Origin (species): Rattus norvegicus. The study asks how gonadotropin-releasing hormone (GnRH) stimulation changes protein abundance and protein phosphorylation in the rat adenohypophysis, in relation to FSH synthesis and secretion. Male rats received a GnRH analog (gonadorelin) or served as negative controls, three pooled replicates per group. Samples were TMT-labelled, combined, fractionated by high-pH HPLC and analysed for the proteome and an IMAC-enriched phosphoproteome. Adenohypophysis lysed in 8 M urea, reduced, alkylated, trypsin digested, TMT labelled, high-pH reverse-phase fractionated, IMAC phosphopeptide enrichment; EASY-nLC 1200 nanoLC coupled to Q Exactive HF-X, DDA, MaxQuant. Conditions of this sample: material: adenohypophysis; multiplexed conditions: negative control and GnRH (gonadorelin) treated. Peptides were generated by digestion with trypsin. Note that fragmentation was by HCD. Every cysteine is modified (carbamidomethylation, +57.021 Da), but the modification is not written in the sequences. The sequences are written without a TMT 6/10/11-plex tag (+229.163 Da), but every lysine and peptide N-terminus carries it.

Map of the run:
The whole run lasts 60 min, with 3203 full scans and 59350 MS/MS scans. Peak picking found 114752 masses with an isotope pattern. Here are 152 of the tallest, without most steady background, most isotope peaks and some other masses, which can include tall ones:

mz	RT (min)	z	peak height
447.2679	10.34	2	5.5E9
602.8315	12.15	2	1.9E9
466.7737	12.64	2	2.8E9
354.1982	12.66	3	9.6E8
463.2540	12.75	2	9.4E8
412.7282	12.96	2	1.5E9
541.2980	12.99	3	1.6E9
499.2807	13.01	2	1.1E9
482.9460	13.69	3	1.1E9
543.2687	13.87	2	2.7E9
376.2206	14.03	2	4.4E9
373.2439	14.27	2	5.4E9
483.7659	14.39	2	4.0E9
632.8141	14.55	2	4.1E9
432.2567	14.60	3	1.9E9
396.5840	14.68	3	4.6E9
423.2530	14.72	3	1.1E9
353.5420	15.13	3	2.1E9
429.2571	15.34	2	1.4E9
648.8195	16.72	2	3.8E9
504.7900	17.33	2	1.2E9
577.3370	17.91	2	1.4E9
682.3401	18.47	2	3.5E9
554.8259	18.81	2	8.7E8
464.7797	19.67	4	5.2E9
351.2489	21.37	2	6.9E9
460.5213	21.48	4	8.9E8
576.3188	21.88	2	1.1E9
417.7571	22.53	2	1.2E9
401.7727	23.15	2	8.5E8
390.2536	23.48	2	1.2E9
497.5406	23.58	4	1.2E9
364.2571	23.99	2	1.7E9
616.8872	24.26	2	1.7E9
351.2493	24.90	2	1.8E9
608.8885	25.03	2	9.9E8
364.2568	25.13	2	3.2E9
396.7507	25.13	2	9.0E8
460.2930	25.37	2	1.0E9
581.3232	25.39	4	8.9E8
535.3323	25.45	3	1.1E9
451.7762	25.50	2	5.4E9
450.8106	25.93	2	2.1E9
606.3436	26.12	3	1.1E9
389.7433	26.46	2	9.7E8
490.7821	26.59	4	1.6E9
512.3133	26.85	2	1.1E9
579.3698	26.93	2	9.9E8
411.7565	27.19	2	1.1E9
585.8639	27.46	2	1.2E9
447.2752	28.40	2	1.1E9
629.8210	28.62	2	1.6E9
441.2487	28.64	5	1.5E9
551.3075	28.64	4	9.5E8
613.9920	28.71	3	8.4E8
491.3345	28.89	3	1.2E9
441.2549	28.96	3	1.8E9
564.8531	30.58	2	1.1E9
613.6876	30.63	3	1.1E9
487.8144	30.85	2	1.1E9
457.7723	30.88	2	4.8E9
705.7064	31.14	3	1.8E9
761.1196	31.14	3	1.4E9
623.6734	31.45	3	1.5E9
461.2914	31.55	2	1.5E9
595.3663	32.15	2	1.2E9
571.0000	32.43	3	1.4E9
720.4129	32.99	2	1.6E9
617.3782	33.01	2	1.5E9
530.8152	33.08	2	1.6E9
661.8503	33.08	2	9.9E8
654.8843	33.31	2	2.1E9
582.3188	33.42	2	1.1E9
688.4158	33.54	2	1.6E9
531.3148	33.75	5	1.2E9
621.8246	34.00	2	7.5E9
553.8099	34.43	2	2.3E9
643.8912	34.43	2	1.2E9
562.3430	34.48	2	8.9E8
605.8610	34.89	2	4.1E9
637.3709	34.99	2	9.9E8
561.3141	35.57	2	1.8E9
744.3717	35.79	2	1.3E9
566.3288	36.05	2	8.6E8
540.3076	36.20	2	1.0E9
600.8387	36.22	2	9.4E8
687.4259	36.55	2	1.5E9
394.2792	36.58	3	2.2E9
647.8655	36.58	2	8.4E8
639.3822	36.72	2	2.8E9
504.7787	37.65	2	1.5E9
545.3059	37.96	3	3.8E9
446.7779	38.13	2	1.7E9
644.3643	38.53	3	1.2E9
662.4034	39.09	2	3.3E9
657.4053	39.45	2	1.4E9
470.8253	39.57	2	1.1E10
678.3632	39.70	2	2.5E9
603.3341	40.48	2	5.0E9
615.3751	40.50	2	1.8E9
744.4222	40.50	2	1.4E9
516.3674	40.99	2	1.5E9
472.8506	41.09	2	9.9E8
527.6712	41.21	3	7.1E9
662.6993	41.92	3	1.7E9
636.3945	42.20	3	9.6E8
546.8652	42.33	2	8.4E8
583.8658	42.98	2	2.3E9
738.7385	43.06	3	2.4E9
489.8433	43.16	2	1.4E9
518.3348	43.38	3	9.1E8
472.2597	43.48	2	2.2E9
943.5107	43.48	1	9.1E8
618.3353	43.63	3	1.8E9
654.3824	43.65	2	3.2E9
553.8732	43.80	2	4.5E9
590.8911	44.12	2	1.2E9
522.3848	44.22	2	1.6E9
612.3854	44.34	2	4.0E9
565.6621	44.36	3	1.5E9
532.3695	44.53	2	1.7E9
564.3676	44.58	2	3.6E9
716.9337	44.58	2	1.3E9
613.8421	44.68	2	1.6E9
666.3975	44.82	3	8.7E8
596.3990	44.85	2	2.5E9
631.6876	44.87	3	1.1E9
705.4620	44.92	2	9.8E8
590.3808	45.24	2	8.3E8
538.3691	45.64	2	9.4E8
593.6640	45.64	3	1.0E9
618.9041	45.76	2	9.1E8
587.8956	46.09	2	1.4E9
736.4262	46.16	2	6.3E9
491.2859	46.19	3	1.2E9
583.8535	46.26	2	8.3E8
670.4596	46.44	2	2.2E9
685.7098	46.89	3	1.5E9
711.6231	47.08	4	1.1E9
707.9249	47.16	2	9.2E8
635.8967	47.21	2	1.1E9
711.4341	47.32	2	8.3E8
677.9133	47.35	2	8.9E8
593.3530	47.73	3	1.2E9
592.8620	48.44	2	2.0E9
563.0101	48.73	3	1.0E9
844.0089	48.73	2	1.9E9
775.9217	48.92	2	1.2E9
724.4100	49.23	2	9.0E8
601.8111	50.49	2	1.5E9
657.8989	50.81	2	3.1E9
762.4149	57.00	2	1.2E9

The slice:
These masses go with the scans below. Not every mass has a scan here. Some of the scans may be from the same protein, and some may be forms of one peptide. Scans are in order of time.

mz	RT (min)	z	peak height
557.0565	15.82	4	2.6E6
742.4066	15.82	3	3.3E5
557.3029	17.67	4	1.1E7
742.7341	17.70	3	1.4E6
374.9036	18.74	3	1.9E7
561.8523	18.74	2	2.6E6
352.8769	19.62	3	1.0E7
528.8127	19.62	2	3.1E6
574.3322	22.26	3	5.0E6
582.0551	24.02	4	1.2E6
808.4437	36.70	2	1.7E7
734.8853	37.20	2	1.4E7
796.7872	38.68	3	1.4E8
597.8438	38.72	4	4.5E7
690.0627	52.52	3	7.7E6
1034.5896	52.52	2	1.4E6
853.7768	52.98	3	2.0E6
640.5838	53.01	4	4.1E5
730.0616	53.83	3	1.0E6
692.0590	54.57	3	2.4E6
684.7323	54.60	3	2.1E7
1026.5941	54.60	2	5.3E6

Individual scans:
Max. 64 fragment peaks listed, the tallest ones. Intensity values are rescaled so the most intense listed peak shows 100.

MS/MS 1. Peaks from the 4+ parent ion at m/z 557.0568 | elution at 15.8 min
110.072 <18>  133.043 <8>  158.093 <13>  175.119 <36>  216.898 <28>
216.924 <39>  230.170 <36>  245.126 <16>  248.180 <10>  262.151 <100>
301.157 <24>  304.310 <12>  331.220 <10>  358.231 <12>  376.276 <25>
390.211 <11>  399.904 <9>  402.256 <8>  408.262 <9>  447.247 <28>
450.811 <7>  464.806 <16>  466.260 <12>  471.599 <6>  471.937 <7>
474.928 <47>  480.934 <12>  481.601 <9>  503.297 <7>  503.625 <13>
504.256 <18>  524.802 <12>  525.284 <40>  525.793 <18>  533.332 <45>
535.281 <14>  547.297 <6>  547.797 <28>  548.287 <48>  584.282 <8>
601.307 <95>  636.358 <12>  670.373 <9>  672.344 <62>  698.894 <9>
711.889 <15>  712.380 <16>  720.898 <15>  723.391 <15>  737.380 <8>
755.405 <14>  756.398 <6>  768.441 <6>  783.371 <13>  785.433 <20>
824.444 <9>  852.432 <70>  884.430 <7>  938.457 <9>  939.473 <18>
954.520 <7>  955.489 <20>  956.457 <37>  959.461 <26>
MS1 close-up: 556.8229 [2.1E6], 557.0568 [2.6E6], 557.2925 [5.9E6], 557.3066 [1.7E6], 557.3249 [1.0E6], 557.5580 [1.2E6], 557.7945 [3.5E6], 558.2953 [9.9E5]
ID: KNNIHCNTIAPNAGSR - 99%
Protein: Peroxisomal multifunctional enzyme type 2 (Hsd17b4, P97852)
Interpreted peaks: 262.151 [y2]; 601.307 [y6]; 672.344 [y7]; 533.332 [b5++]; 230.170 [cleaved tag]; 175.119 [y1]; 447.247 [b7+++]; 301.157 [y6++]; 785.433 [y8]; 110.072 [immonium H]; 504.256 [y5]; 464.806 [b4++]; 712.380 [b8-NH3++]; 245.126 [y2-NH3]; 711.889 [b8-H2O++]; 720.898 [b8++]; 158.093 [y1-NH3]; 480.934 [b8+++]; 636.358 [b13+++]; 390.211 [y4]; 408.262 [b3++]; 670.373 [b7++]; 584.282 [y6-NH3]; 133.043 [immonium C(cam)]; 768.441 [b9-H2O++]

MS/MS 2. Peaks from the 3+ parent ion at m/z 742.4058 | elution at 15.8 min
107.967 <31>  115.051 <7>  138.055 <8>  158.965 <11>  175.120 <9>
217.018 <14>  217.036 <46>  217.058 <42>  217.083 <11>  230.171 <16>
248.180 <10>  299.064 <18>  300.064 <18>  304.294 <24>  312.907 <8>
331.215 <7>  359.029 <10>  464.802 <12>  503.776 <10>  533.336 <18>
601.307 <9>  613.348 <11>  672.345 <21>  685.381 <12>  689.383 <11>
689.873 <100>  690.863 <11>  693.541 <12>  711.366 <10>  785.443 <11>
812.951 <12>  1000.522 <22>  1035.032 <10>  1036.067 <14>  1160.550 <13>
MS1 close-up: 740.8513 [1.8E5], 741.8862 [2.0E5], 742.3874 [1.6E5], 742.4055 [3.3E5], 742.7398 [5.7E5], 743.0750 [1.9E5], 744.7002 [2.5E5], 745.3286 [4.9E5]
The same neutral mass as scan 1, at another charge and at about the same time. Recurring here: scan 1's b4++, b5++, y1, y6 and y7.
ID: KNNIHCNTIAPNAGSR - 90%
Protein: Peroxisomal multifunctional enzyme type 2 (Hsd17b4, P97852)
Interpreted peaks: 1000.522 [y10]; 672.345 [y7]; 533.336 [b5++]; 230.171 [cleaved tag]; 1160.550 [y11]; 464.802 [b4++]; 812.951 [b10++]; 613.348 [b6++]; 601.307 [y6]; 175.120 [y1]

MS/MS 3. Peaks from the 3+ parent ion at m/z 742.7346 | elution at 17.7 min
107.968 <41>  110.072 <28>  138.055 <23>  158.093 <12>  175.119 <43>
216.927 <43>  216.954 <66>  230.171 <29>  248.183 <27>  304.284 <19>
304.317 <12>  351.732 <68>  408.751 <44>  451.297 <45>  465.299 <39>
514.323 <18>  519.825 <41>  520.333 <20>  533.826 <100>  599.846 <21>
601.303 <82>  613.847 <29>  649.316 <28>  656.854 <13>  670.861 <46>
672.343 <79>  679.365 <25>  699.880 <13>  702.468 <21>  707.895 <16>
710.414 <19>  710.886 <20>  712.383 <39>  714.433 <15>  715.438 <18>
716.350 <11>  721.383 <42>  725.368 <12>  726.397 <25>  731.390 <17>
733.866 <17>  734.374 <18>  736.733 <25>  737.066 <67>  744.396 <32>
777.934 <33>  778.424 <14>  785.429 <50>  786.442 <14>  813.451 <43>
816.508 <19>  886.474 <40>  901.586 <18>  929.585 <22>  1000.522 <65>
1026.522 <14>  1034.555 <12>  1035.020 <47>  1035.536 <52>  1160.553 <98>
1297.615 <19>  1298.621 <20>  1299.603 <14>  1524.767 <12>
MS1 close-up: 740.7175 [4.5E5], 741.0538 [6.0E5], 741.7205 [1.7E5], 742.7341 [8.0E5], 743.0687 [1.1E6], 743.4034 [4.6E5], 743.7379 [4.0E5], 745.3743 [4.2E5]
Compared with scan 1, this peptide measures about 0.98 Da heavier. The peaks in common include that scan's y1, y6, y7 and y8. Shifted by that mass, divided by the ion's charge: scan 1's b3++ to 408.751, b4++ to 465.299, b5++ to 533.826, b7++ to 670.861, b8++ to 721.383.
ID: KN(+0.98)NIHCNTIAPNAGSR - 98%
Protein: Peroxisomal multifunctional enzyme type 2 (Hsd17b4, P97852)
Interpreted peaks: 533.826 [b5++]; 1160.553 [y11]; 601.303 [y6]; 672.343 [y7]; 351.732 [b2++]; 737.066 [p-NH3+++]; 1000.522 [y10]; 785.429 [y8]; 670.861 [b7++]; 408.751 [b3++]; 813.451 [b10++]; 175.119 [y1]; 721.383 [b8++]; 886.474 [y9]; 712.383 [b8-H2O++]; 465.299 [b4++]; 777.934 [b9++]; 613.847 [b6++]; 230.171 [cleaved tag]; 649.316 [y12++]; 110.072 [immonium H]; 736.733 [p-H2O+++]; 929.585 [b4]; 702.468 [b2]; 1298.621 [y12 M+1]; 1297.615 [y12]; 816.508 [b3]; 901.586 [a4]; 1026.522 [b15++]; 158.093 [y1-NH3]

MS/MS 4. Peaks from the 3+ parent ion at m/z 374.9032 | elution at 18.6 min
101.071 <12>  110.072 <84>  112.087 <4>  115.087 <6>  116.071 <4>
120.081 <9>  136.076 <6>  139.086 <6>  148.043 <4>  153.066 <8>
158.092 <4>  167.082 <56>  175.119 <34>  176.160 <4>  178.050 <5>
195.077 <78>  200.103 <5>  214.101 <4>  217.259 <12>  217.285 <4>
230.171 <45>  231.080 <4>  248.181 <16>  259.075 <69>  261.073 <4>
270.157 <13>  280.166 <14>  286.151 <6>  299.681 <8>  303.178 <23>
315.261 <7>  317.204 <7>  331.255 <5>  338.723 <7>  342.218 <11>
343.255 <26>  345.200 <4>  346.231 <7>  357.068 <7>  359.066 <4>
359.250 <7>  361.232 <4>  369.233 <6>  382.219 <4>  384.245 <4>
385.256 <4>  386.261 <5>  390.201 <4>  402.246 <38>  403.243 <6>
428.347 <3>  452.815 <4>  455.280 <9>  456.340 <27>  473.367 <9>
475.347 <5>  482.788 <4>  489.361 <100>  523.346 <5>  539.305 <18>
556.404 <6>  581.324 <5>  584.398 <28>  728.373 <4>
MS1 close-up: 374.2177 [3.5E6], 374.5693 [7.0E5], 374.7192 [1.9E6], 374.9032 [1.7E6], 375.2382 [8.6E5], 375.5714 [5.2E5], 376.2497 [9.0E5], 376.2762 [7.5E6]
ID: ILQHVQR - 99%
Protein: N-acylglucosamine 2-epimerase (Renbp, P51607)
Interpreted peaks: 110.072 [immonium H]; 230.171 [cleaved tag]; 402.246 [y3]; 175.119 [y1]; 584.398 [b3]; 456.340 [b2]; 343.255 [b1]; 303.178 [y2]; 539.305 [y4]; 270.157 [y4++]; 101.071 [immonium Q]; 315.261 [a1]; 286.151 [y2-NH3]; 556.404 [a3]; 361.232 [b4++]; 112.087 [immonium R-NH3]; 382.219 [y6-NH3++]; 158.092 [y1-NH3]; 428.347 [a2]

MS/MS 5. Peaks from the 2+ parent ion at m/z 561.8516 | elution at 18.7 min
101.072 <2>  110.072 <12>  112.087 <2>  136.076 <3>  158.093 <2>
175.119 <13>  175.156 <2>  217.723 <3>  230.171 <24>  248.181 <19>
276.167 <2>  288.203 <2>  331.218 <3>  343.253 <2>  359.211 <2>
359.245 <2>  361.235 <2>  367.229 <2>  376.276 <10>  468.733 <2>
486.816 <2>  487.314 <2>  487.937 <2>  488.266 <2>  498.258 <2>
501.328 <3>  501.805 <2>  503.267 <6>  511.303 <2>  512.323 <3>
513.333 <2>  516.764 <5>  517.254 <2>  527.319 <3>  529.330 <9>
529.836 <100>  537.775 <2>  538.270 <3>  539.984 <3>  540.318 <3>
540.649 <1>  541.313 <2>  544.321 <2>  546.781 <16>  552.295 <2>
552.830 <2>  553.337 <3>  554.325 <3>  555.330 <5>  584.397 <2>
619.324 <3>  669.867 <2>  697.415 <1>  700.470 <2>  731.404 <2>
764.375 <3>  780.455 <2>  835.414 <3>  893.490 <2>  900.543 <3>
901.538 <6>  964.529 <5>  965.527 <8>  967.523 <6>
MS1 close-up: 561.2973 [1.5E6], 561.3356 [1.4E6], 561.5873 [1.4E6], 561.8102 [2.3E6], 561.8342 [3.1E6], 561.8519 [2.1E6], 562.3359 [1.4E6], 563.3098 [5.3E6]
The same neutral mass as scan 4, in a different charge state and at about the same time. Recurring here: that scan's b1, b3, b4++ and y1.
ID: ILQHVQR - 85%; alternatively another sequence or form - 15%
Protein: N-acylglucosamine 2-epimerase (Renbp, P51607)
Interpreted peaks: 230.171 [cleaved tag]; 175.119 [y1]; 110.072 [immonium H]; 553.337 [p-NH3++]; 158.093 [y1-NH3]; 343.253 [b1]; 112.087 [immonium R-NH3]; 584.397 [b3]; 361.235 [b4++]; 780.455 [y6]; 101.072 [immonium Q]

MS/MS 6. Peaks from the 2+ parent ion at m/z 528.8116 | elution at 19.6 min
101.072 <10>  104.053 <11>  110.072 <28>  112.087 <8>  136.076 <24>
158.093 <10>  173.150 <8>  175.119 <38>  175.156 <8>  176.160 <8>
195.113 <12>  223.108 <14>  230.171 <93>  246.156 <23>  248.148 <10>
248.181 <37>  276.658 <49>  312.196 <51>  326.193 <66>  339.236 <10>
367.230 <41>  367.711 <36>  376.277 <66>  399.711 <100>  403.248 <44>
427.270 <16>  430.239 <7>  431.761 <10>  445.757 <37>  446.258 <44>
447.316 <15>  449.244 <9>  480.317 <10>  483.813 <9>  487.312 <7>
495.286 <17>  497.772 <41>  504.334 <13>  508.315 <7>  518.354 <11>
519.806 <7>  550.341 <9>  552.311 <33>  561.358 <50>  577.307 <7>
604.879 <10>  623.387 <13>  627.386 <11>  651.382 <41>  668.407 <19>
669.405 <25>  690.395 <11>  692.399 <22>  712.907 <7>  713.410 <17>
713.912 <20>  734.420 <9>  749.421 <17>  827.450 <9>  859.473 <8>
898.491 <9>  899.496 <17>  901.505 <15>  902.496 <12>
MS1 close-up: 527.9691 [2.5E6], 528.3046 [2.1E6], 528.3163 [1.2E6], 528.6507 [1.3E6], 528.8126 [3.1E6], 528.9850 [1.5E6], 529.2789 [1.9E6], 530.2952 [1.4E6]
ID: HIFPASR - 90%
Protein: Similar to XAP-5 protein (Predicted), isoform CRA_a (Fam50a, A6KRQ9)
Interpreted peaks: 230.171 [cleaved tag]; 367.230 [b1]; 175.119 [y1]; 110.072 [immonium H]; 627.386 [b3]; 690.395 [y6]; 480.317 [b2]; 158.093 [y1-NH3]; 339.236 [a1]; 112.087 [immonium R-NH3]; 430.239 [y4]; 577.307 [y5]; 519.806 [p-H2O++]

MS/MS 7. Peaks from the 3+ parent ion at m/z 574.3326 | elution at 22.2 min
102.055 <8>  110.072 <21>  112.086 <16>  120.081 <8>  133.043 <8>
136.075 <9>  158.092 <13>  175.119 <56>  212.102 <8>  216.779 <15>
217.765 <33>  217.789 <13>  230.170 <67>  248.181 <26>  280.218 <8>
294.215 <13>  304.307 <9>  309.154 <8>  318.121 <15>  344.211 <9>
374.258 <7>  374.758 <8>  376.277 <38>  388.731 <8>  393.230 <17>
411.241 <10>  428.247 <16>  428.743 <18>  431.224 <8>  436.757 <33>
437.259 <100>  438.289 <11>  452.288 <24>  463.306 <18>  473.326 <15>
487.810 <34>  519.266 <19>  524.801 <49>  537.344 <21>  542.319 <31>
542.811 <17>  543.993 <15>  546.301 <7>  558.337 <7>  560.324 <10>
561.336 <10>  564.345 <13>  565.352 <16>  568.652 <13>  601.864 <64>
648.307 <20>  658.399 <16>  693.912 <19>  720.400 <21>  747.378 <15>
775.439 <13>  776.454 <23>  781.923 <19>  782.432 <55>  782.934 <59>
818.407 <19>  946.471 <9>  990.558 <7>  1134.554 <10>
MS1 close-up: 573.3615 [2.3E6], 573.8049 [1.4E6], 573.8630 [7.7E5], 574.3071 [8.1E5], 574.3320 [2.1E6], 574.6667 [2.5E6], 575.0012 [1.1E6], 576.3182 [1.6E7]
ID: KSTQAVELACR - 99%
Protein: Ataxin-10 (Atxn10, Q9ER24)
Interpreted peaks: 230.170 [cleaved tag]; 601.864 [b7++]; 175.119 [y1]; 487.810 [b5++]; 452.288 [b4++]; 537.344 [b6++]; 648.307 [y5]; 693.912 [b9++]; 818.407 [y7]; 519.266 [y4]; 658.399 [b8++]; 112.086 [immonium R-NH3]; 747.378 [y6]; 318.121 [y2-NH3]; 158.092 [y1-NH3]; 568.652 [p-NH3+++]; 294.215 [b1++]; 1134.554 [y10]; 946.471 [y8]; 133.043 [immonium C(cam)]; 102.055 [immonium E]

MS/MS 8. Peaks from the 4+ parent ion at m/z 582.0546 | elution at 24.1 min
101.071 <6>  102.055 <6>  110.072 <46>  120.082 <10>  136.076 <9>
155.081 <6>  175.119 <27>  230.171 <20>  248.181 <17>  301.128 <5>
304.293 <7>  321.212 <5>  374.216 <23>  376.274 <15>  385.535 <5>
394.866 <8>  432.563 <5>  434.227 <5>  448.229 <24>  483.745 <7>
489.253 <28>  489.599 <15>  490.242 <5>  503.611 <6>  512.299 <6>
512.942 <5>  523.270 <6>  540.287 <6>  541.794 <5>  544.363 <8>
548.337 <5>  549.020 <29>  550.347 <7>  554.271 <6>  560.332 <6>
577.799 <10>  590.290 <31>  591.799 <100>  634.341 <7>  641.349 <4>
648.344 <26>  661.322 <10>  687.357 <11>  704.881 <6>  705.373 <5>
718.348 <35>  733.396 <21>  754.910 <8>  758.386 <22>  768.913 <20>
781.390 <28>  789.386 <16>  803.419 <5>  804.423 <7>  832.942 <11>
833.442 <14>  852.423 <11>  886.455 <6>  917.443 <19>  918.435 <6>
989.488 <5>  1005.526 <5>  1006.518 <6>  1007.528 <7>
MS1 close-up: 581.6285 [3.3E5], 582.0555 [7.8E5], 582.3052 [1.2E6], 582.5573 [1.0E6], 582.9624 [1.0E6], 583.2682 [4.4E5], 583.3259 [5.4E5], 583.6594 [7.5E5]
ID: no confident match

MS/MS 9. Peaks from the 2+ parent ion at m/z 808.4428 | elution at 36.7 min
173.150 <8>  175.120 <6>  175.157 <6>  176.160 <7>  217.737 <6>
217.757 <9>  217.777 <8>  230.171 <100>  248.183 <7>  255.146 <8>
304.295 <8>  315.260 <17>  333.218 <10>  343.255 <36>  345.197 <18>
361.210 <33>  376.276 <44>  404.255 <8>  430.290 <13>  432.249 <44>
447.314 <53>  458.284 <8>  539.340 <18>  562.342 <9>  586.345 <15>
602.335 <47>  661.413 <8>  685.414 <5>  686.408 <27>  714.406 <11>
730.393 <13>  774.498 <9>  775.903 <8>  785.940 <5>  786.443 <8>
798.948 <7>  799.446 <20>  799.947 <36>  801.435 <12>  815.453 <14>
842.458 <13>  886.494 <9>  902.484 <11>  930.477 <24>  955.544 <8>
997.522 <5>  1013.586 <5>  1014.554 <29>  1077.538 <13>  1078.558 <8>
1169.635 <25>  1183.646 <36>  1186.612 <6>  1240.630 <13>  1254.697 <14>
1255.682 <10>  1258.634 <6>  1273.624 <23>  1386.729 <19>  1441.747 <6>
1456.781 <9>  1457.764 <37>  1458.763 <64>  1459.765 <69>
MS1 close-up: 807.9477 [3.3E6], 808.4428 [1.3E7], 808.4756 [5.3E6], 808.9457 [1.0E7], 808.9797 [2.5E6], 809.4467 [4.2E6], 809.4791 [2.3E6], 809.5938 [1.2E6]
ID: LSGDQAEFYK - 99%
Protein: OXA1L, mitochondrial inner membrane protein (Oxa1l, D3ZRH1)
Interpreted peaks: 230.171 [cleaved tag]; 602.335 [b4]; 376.276 [y1]; 799.947 [p-H2O++ M+1]; 343.255 [b1]; 1014.554 [y6]; 686.408 [y3]; 930.477 [b7]; 1273.624 [y9]; 799.446 [p-H2O++]; 539.340 [y2]; 315.260 [a1]; 815.453 [y4]; 730.393 [b5]; 430.290 [b2]; 1077.538 [b8]; 801.435 [b6]; 902.484 [a7]; 886.494 [y5]; 1186.612 [y8]; 997.522 [y6-NH3]
Likely also present: DLQQQLVDAK, charge 2, m/z 808.47; its peaks: 447.314 [y2]; 458.284 [b2]; 562.342 [y3]; 586.345 [b3]; 661.413 [y4]; 774.498 [y5]; 842.458 [b5]; 955.544 [b6]; 1169.635 [b8]

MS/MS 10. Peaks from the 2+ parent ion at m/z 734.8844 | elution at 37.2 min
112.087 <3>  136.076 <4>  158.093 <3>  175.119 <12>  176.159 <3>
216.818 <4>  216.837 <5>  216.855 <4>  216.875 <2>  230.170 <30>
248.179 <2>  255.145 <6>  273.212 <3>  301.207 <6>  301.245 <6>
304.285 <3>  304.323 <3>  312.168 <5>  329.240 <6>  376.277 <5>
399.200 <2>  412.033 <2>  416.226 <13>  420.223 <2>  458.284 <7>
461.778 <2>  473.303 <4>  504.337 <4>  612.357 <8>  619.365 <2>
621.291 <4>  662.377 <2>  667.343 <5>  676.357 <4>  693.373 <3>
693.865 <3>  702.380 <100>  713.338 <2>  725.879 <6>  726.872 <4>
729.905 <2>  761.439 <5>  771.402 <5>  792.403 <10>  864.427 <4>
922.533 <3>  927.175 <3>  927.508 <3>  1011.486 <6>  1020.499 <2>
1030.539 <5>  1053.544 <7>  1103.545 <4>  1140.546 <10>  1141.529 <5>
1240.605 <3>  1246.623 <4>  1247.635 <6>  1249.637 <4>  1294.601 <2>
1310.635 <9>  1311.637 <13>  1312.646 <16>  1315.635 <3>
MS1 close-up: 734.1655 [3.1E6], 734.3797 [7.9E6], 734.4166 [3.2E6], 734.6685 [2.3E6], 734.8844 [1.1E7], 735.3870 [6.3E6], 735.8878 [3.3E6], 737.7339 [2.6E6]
ID: VEFGVYESGPR - 99%
Protein: Phosphoinositide-3-kinase adaptor protein 1 (Pik3ap1, F1M784)
Interpreted peaks: 230.170 [cleaved tag]; 416.226 [y4]; 175.119 [y1]; 1140.546 [y10]; 458.284 [b2]; 1053.544 [b7]; 301.245 [a1]; 725.879 [p-H2O++]; 329.240 [b1]; 255.145 [y2-NH3]; 1011.486 [y9]; 312.168 [y3-NH3]; 761.439 [b5]; 136.076 [immonium Y]; 864.427 [y8]; 112.087 [immonium R-NH3]; 158.093 [y1-NH3]; 399.200 [y4-NH3]; 662.377 [b4]

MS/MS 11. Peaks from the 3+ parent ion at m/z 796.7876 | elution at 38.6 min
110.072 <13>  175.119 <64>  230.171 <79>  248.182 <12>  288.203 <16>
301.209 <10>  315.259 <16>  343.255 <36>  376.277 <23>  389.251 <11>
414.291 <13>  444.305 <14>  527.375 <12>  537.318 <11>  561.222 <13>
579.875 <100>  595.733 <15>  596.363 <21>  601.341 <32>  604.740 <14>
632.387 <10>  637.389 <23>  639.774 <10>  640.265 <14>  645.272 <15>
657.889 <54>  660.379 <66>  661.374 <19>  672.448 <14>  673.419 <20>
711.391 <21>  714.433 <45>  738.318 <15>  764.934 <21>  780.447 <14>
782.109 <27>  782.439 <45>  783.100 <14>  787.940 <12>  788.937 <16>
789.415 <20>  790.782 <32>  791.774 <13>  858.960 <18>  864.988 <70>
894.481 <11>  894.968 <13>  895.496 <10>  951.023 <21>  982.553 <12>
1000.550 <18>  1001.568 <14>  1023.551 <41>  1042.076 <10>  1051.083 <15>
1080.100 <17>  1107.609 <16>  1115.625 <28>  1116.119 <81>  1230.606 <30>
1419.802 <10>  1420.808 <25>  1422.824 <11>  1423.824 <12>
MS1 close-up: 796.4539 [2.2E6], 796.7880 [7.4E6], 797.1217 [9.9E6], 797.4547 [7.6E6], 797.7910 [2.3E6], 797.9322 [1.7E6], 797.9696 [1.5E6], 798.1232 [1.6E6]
ID: LTSEPQTEDKEALVTIR - 99%
Protein: Ataxin-10 (Atxn10, Q9ER24)
Interpreted peaks: 579.875 [y8++]; 230.171 [cleaved tag]; 864.988 [y13++]; 660.379 [b4]; 175.119 [y1]; 1023.551 [y16++]; 343.255 [b1]; 790.782 [p-H2O+++]; 1230.606 [b9]; 637.389 [y9++]; 951.023 [b13++]; 858.960 [b11++]; 1000.550 [b14++]; 1107.609 [b16++]; 315.259 [a1]; 288.203 [y2]; 1051.083 [b15++]; 444.305 [b2]; 672.448 [y6]; 894.481 [b12++]; 389.251 [y3]; 1042.076 [b15-H2O++]; 632.387 [a4]; 301.209 [y5++]

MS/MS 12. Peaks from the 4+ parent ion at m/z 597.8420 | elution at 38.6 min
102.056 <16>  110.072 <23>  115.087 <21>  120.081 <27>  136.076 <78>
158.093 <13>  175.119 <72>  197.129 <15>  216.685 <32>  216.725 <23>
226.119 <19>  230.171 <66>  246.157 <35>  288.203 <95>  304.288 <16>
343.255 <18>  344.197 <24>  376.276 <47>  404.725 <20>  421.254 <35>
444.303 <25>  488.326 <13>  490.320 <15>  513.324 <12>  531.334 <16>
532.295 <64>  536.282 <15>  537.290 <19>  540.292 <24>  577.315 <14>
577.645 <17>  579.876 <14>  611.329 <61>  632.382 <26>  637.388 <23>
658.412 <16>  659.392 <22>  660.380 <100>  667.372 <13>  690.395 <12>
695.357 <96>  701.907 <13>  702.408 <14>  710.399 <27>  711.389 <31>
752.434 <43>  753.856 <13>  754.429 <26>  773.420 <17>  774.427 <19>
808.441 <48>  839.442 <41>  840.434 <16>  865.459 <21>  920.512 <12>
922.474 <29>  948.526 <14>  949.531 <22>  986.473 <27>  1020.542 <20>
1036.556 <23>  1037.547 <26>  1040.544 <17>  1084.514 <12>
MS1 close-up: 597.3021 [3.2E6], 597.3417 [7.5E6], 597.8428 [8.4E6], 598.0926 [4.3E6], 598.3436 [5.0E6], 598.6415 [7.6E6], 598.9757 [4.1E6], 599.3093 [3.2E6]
The same neutral mass as scan 11, at another charge and at about the same time. The peaks in common include that scan's b1, b2, b4, y1, y2, y8++ and y9++.
ID: LTSEPQTEDKEALVTIR - 99%
Protein: Ataxin-10 (Atxn10, Q9ER24)
Interpreted peaks: 660.380 [b4]; 288.203 [y2]; 175.119 [y1]; 230.171 [cleaved tag]; 752.434 [y11++]; 632.382 [a4]; 444.303 [b2]; 637.388 [y9++]; 343.255 [b1]; 531.334 [b3]; 102.056 [immonium E]; 702.408 [y10++ M+1]; 579.876 [y8++]; 701.907 [y10++]; 158.093 [y1-NH3]; 513.324 [b3-H2O]; 920.512 [y14-H2O++]
Likely also present: SSQYLM(+15.99)EVAHDLR, charge 3, m/z 598.64; its peaks: 532.295 [b3]; 540.292 [y4]; 611.329 [y5]; 695.357 [b4]; 710.399 [y6]; 808.441 [b5]; 839.442 [y7]; 986.473 [y8]; 1084.514 [b7]

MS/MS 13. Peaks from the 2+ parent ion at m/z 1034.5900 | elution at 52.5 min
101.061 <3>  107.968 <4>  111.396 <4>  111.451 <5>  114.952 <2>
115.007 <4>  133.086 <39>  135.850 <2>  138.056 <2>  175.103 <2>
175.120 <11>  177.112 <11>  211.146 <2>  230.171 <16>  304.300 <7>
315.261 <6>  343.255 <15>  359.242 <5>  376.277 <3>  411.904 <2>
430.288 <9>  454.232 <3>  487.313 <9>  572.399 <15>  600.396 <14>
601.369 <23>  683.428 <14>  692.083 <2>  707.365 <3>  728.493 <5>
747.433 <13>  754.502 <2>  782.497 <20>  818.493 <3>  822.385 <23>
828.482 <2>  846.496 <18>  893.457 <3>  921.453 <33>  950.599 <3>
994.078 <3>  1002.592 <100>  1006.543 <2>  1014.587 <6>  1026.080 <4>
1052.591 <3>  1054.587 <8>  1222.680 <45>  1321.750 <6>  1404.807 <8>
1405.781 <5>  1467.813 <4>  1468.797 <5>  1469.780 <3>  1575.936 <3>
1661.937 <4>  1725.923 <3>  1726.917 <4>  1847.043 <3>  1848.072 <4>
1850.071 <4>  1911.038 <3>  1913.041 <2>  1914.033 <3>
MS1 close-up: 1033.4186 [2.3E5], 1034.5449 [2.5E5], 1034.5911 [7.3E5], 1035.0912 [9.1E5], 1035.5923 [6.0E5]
ID: LSGIM(+15.99)VPAPIQDLEALR - 99%
Protein: Ataxin-10 (Atxn10, Q9ER24)
Interpreted peaks: 1002.592 [p-CH4SO++]; 1222.680 [y11]; 601.369 [y5]; 782.497 [b6-CH4SO]; 846.496 [b6]; 230.171 [cleaved tag]; 572.399 [a4]; 343.255 [b1]; 600.396 [b4]; 683.428 [b5-CH4SO]; 747.433 [b5]; 175.120 [y1]; 430.288 [b2]; 487.313 [b3]; 1054.587 [y9]; 1321.750 [y12]; 315.261 [a1]; 1014.587 [b8]; 1468.797 [y13]; 359.242 [y3]; 1661.937 [y16-CH4SO]; 1467.813 [b12]; 1026.080 [p-NH3++]; 1726.917 [y16 M+1]; 1725.923 [y16]; 454.232 [int(PIQD)]; 828.482 [b6-H2O]

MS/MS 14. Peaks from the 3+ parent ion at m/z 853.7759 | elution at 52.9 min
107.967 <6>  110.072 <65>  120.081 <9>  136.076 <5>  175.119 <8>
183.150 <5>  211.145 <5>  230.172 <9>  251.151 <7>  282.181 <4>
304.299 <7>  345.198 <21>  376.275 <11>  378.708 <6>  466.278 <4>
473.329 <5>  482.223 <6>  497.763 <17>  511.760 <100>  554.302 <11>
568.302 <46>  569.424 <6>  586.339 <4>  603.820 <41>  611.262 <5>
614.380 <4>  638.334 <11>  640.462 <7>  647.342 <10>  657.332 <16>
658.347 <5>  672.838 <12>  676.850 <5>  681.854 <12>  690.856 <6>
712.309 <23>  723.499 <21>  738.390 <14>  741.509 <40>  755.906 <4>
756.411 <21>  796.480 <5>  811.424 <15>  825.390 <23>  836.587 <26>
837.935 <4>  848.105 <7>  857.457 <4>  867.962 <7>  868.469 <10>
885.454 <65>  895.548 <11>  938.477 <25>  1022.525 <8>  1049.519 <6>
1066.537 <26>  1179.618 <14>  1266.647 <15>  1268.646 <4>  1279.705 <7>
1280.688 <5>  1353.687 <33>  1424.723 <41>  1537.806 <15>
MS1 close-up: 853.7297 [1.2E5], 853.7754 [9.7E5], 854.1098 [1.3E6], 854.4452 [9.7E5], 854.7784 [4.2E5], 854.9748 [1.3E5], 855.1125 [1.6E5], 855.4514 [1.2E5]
ID: DPSQVEHLASSLQLITECFR - 99%
Protein: Ataxin-10 (Atxn10, Q9ER24)
Interpreted peaks: 511.760 [b7++]; 110.072 [immonium H]; 885.454 [b6]; 568.302 [b8++]; 1424.723 [y12]; 603.820 [b9++]; 1353.687 [y11]; 1066.537 [y8]; 938.477 [y7]; 825.390 [y6]; 712.309 [y5]; 345.198 [b1]; 756.411 [b5]; 1537.806 [y13]; 811.424 [b13++]; 1266.647 [y10]; 1179.618 [y9]; 681.854 [b11-H2O++]; 638.334 [b10-H2O++]; 868.469 [b14++ M+1]; 647.342 [b10++]; 230.172 [cleaved tag]; 120.081 [immonium F]; 175.119 [y1]; 867.962 [b14++]; 848.105 [p-NH3+++]; 251.151 [int(HL)]; 482.223 [y3]; 1049.519 [y8-NH3]; 690.856 [b11++]; 611.262 [y4]; 837.935 [y14++]; 857.457 [a6]
Likely also present: LQDPLVPIAAPMPPSIPQSNLETPPLPPPR, charge 4, m/z 853.73; its peaks: 466.278 [y4]; 586.339 [b3]; 796.480 [b5]; 895.548 [b6]

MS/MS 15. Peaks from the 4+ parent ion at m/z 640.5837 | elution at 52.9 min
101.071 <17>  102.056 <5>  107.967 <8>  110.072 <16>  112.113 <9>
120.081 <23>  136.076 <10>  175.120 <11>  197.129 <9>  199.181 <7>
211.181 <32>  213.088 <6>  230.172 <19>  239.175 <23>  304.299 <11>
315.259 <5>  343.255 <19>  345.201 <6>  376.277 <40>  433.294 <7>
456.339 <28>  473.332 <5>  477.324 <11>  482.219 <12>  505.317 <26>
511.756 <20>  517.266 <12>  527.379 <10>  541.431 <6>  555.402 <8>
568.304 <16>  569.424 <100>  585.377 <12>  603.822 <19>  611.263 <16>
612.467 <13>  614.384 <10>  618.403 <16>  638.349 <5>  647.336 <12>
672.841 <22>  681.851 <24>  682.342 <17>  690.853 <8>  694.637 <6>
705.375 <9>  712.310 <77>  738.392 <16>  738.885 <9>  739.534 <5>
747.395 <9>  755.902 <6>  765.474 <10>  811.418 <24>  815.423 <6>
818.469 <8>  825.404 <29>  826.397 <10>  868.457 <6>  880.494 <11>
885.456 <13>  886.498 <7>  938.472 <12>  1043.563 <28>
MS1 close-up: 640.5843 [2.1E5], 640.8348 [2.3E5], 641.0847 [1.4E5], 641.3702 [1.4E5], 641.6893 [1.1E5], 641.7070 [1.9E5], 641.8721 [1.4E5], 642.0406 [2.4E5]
The same neutral mass as scan 14, at another charge and at about the same time. Shared peaks include that scan's b10++, b11++, b13++, y1, y3, y4, y5 and y7.
ID: DPSQVEHLASSLQLITECFR - 99%
Protein: Ataxin-10 (Atxn10, Q9ER24)
Interpreted peaks: 712.310 [y5]; 811.418 [b13++]; 681.851 [b11-H2O++]; 120.081 [immonium F]; 511.756 [b7++]; 603.822 [b9++]; 230.172 [cleaved tag]; 682.342 [b11-NH3++]; 101.071 [immonium Q]; 110.072 [immonium H]; 611.263 [y4]; 568.304 [b8++]; 885.456 [b6]; 482.219 [y3]; 647.336 [b10++]; 938.472 [y7]; 175.120 [y1]; 738.885 [b12-NH3++]; 747.395 [b12++]; 690.853 [b11++]; 345.201 [b1]; 102.056 [immonium E]

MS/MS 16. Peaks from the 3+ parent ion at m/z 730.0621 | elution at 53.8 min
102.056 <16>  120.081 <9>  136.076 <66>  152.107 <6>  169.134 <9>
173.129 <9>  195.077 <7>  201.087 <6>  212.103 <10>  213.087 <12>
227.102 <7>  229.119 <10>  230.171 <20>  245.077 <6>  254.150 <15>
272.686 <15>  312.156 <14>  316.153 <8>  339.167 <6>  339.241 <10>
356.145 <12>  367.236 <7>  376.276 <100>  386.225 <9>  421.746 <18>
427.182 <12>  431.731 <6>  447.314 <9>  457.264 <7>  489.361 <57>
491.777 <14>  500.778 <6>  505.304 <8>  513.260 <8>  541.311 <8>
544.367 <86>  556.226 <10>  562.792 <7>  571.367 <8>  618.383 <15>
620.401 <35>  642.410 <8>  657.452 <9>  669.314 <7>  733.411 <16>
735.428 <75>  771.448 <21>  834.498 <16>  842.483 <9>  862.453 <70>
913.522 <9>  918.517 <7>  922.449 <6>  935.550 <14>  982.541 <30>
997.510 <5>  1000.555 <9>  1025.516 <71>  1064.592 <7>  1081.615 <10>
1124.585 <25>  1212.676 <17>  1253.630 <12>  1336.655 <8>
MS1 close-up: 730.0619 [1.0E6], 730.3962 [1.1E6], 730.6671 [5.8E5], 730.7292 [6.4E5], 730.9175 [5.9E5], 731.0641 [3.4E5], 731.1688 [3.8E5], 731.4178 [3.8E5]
ID: QFIDEYVETVDMLK - 99%
Protein: Phosphoinositide-3-kinase adaptor protein 1 (Pik3ap1, F1M784)
Interpreted peaks: 376.276 [y1]; 735.428 [y4]; 1025.516 [b6]; 862.453 [b5]; 136.076 [immonium Y]; 489.361 [y2]; 620.401 [y3]; 1124.585 [b7]; 230.171 [cleaved tag]; 102.056 [immonium E]; 733.411 [b4]; 834.498 [y5]; 618.383 [b3]; 935.550 [y6]; 1253.630 [b8]; 229.119 [int(ID)]; 120.081 [immonium F]; 505.304 [b2]; 316.153 [int(TVD)]; 1336.655 [b9-H2O]; 1064.592 [y7]; 918.517 [y6-NH3]; 245.077 [int(DE)]
Likely also present: EVLAEAASVLEPVGLPEEAELPAK, charge 4, m/z 730.67; its peaks: 447.314 [y2]; 544.367 [y3]; 571.367 [b3]; 657.452 [y4]; 771.448 [b5]; 842.483 [b6]; 913.522 [b7]; 1000.555 [b8]; 1212.676 [y9]

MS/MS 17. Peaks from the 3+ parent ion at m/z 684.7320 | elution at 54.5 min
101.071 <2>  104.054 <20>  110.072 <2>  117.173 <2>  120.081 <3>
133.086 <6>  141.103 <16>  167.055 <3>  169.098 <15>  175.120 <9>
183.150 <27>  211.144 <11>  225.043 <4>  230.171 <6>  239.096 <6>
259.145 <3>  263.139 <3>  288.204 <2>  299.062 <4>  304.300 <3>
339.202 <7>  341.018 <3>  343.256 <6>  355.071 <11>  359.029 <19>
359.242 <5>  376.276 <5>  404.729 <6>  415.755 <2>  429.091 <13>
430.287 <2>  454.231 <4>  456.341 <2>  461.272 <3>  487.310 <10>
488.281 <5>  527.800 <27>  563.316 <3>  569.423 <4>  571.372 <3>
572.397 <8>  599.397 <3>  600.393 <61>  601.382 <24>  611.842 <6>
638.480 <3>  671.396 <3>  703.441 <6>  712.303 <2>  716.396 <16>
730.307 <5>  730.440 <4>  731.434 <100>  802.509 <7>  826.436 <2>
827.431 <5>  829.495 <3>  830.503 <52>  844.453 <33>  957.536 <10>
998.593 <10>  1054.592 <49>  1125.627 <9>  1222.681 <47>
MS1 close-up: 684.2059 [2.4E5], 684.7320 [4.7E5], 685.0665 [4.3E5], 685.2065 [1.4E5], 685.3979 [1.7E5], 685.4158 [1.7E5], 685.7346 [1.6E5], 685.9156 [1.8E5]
Compared with scan 13, the neutral mass is about 15.99 Da lighter. Recurring here: scan 13's b1, b2, b3, b4, y1, y3, y9 and y11. Moved by the same mass: scan 13's b5 to 731.434, b6 to 830.503, b8 to 998.593.
ID: LSGIMVPAPIQDLEALR - 99%
Protein: Ataxin-10 (Atxn10, Q9ER24)
Interpreted peaks: 731.434 [b5]; 600.393 [b4]; 830.503 [b6]; 1054.592 [y9]; 1222.681 [y11]; 844.453 [y7]; 183.150 [int(PI-CO)]; 527.800 [y9++]; 104.054 [immonium M]; 716.396 [y6]; 141.103 [int(PA-CO)]; 169.098 [int(PA)]; 211.144 [int(PI)]; 998.593 [b8]; 487.310 [b3]; 957.536 [y8]; 175.120 [y1]; 1125.627 [y10]; 572.397 [a4]; 802.509 [a6]; 339.202 [int(PIQ)]; 230.171 [cleaved tag]; 343.256 [b1]; 703.441 [a5]; 611.842 [y11++]; 359.242 [y3]; 488.281 [y4]; 827.431 [y7-NH3]; 454.231 [int(PIQD)]; 563.316 [y10++]; 288.204 [y2]; 101.071 [immonium Q]; 430.287 [b2]; 826.436 [y7-H2O]

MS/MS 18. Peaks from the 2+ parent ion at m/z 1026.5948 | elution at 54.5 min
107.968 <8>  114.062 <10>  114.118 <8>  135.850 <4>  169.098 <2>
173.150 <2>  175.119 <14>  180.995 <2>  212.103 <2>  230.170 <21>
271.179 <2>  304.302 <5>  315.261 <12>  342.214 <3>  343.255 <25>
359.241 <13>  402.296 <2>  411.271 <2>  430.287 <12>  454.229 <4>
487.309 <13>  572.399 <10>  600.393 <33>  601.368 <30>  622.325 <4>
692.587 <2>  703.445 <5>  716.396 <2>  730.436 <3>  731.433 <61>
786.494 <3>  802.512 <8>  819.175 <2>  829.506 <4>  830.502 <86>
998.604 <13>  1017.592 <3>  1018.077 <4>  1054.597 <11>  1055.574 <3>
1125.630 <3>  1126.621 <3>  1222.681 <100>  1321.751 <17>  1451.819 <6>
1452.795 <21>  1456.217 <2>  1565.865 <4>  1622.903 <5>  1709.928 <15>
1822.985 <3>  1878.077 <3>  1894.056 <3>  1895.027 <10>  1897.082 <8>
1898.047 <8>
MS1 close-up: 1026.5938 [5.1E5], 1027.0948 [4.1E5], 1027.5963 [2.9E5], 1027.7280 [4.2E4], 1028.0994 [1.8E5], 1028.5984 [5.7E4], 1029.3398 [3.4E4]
Same neutral mass as scan 17, at another charge and at about the same time. The peaks in common include that scan's b5, b6, y1, y3, y6, y9, y10 and y11.
ID: LSGIMVPAPIQDLEALR - 99%
Protein: Ataxin-10 (Atxn10, Q9ER24)
Interpreted peaks: 1222.681 [y11]; 830.502 [b6]; 731.433 [b5]; 600.393 [b4]; 601.368 [y5]; 343.255 [b1]; 230.170 [cleaved tag]; 1452.795 [y13]; 1321.751 [y12]; 1709.928 [y16]; 175.119 [y1]; 359.241 [y3]; 487.309 [b3]; 430.287 [b2]; 315.261 [a1]; 1054.597 [y9]; 572.399 [a4]; 802.512 [a6]; 1451.819 [b12]; 1622.903 [y15]; 1018.077 [p-NH3++]; 622.325 [int(PAPIQD)]; 1565.865 [y14]; 454.229 [int(PIQD)]; 1878.077 [b16]; 1017.592 [p-H2O++]; 1125.630 [y10]; 342.214 [y3-NH3]; 716.396 [y6]; 169.098 [int(PA)]; 271.179 [y2-NH3]; 402.296 [a2]

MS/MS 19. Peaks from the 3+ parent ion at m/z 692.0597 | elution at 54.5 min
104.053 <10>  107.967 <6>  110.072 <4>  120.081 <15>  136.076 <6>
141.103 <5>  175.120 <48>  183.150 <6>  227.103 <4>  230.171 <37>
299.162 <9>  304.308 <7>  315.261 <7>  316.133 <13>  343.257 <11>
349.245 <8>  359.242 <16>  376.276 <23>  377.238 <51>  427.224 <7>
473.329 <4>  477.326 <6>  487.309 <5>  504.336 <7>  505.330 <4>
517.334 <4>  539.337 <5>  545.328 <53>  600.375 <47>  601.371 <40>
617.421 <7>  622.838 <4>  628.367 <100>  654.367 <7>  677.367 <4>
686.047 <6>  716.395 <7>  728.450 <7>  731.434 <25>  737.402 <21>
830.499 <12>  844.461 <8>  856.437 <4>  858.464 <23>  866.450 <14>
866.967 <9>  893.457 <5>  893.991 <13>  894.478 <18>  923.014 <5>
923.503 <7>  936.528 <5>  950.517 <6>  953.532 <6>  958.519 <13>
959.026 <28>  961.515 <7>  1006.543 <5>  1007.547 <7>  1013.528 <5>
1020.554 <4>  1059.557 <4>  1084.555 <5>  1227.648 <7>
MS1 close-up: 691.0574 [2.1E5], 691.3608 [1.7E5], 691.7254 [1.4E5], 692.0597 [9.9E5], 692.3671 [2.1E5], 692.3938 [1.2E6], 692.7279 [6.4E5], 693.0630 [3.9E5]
ID: none found

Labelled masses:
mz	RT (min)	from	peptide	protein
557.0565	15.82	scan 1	KNNIHCNTIAPNAGSR	Hsd17b4
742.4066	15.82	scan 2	KNNIHCNTIAPNAGSR	Hsd17b4
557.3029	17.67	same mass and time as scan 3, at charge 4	KN(+0.98)NIHCNTIAPNAGSR	Hsd17b4
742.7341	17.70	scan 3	KN(+0.98)NIHCNTIAPNAGSR	Hsd17b4
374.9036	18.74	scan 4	ILQHVQR	Renbp
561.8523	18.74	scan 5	ILQHVQR	Renbp
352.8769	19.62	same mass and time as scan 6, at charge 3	HIFPASR	Fam50a
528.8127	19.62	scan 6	HIFPASR	Fam50a
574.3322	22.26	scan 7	KSTQAVELACR	Atxn10
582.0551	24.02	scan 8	no label	-
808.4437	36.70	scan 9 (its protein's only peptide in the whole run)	LSGDQAEFYK	Oxa1l (rests on one peptide)
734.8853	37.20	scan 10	VEFGVYESGPR	Pik3ap1
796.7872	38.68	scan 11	LTSEPQTEDKEALVTIR	Atxn10
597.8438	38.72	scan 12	LTSEPQTEDKEALVTIR	Atxn10
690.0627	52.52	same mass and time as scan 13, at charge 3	LSGIM(+15.99)VPAPIQDLEALR	Atxn10
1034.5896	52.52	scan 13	LSGIM(+15.99)VPAPIQDLEALR	Atxn10
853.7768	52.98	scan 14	DPSQVEHLASSLQLITECFR	Atxn10
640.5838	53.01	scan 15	DPSQVEHLASSLQLITECFR	Atxn10
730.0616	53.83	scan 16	QFIDEYVETVDMLK	Pik3ap1
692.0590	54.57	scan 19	no label	-
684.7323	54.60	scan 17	LSGIMVPAPIQDLEALR	Atxn10
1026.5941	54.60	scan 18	LSGIMVPAPIQDLEALR	Atxn10

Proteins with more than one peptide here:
- Scans 7, 11, 12, 13, 14, 15, 17 and 18: 4 peptides of Ataxin-10 (Atxn10, Q9ER24). These scans cover residues 11-27, 56-86 and 289-305 of its 475 residues.
- Scans 10 and 16: 2 peptides of Phosphoinositide-3-kinase adaptor protein 1 (Pik3ap1, F1M784). These scans cover residues 390-403 and 689-699 of its 812 residues.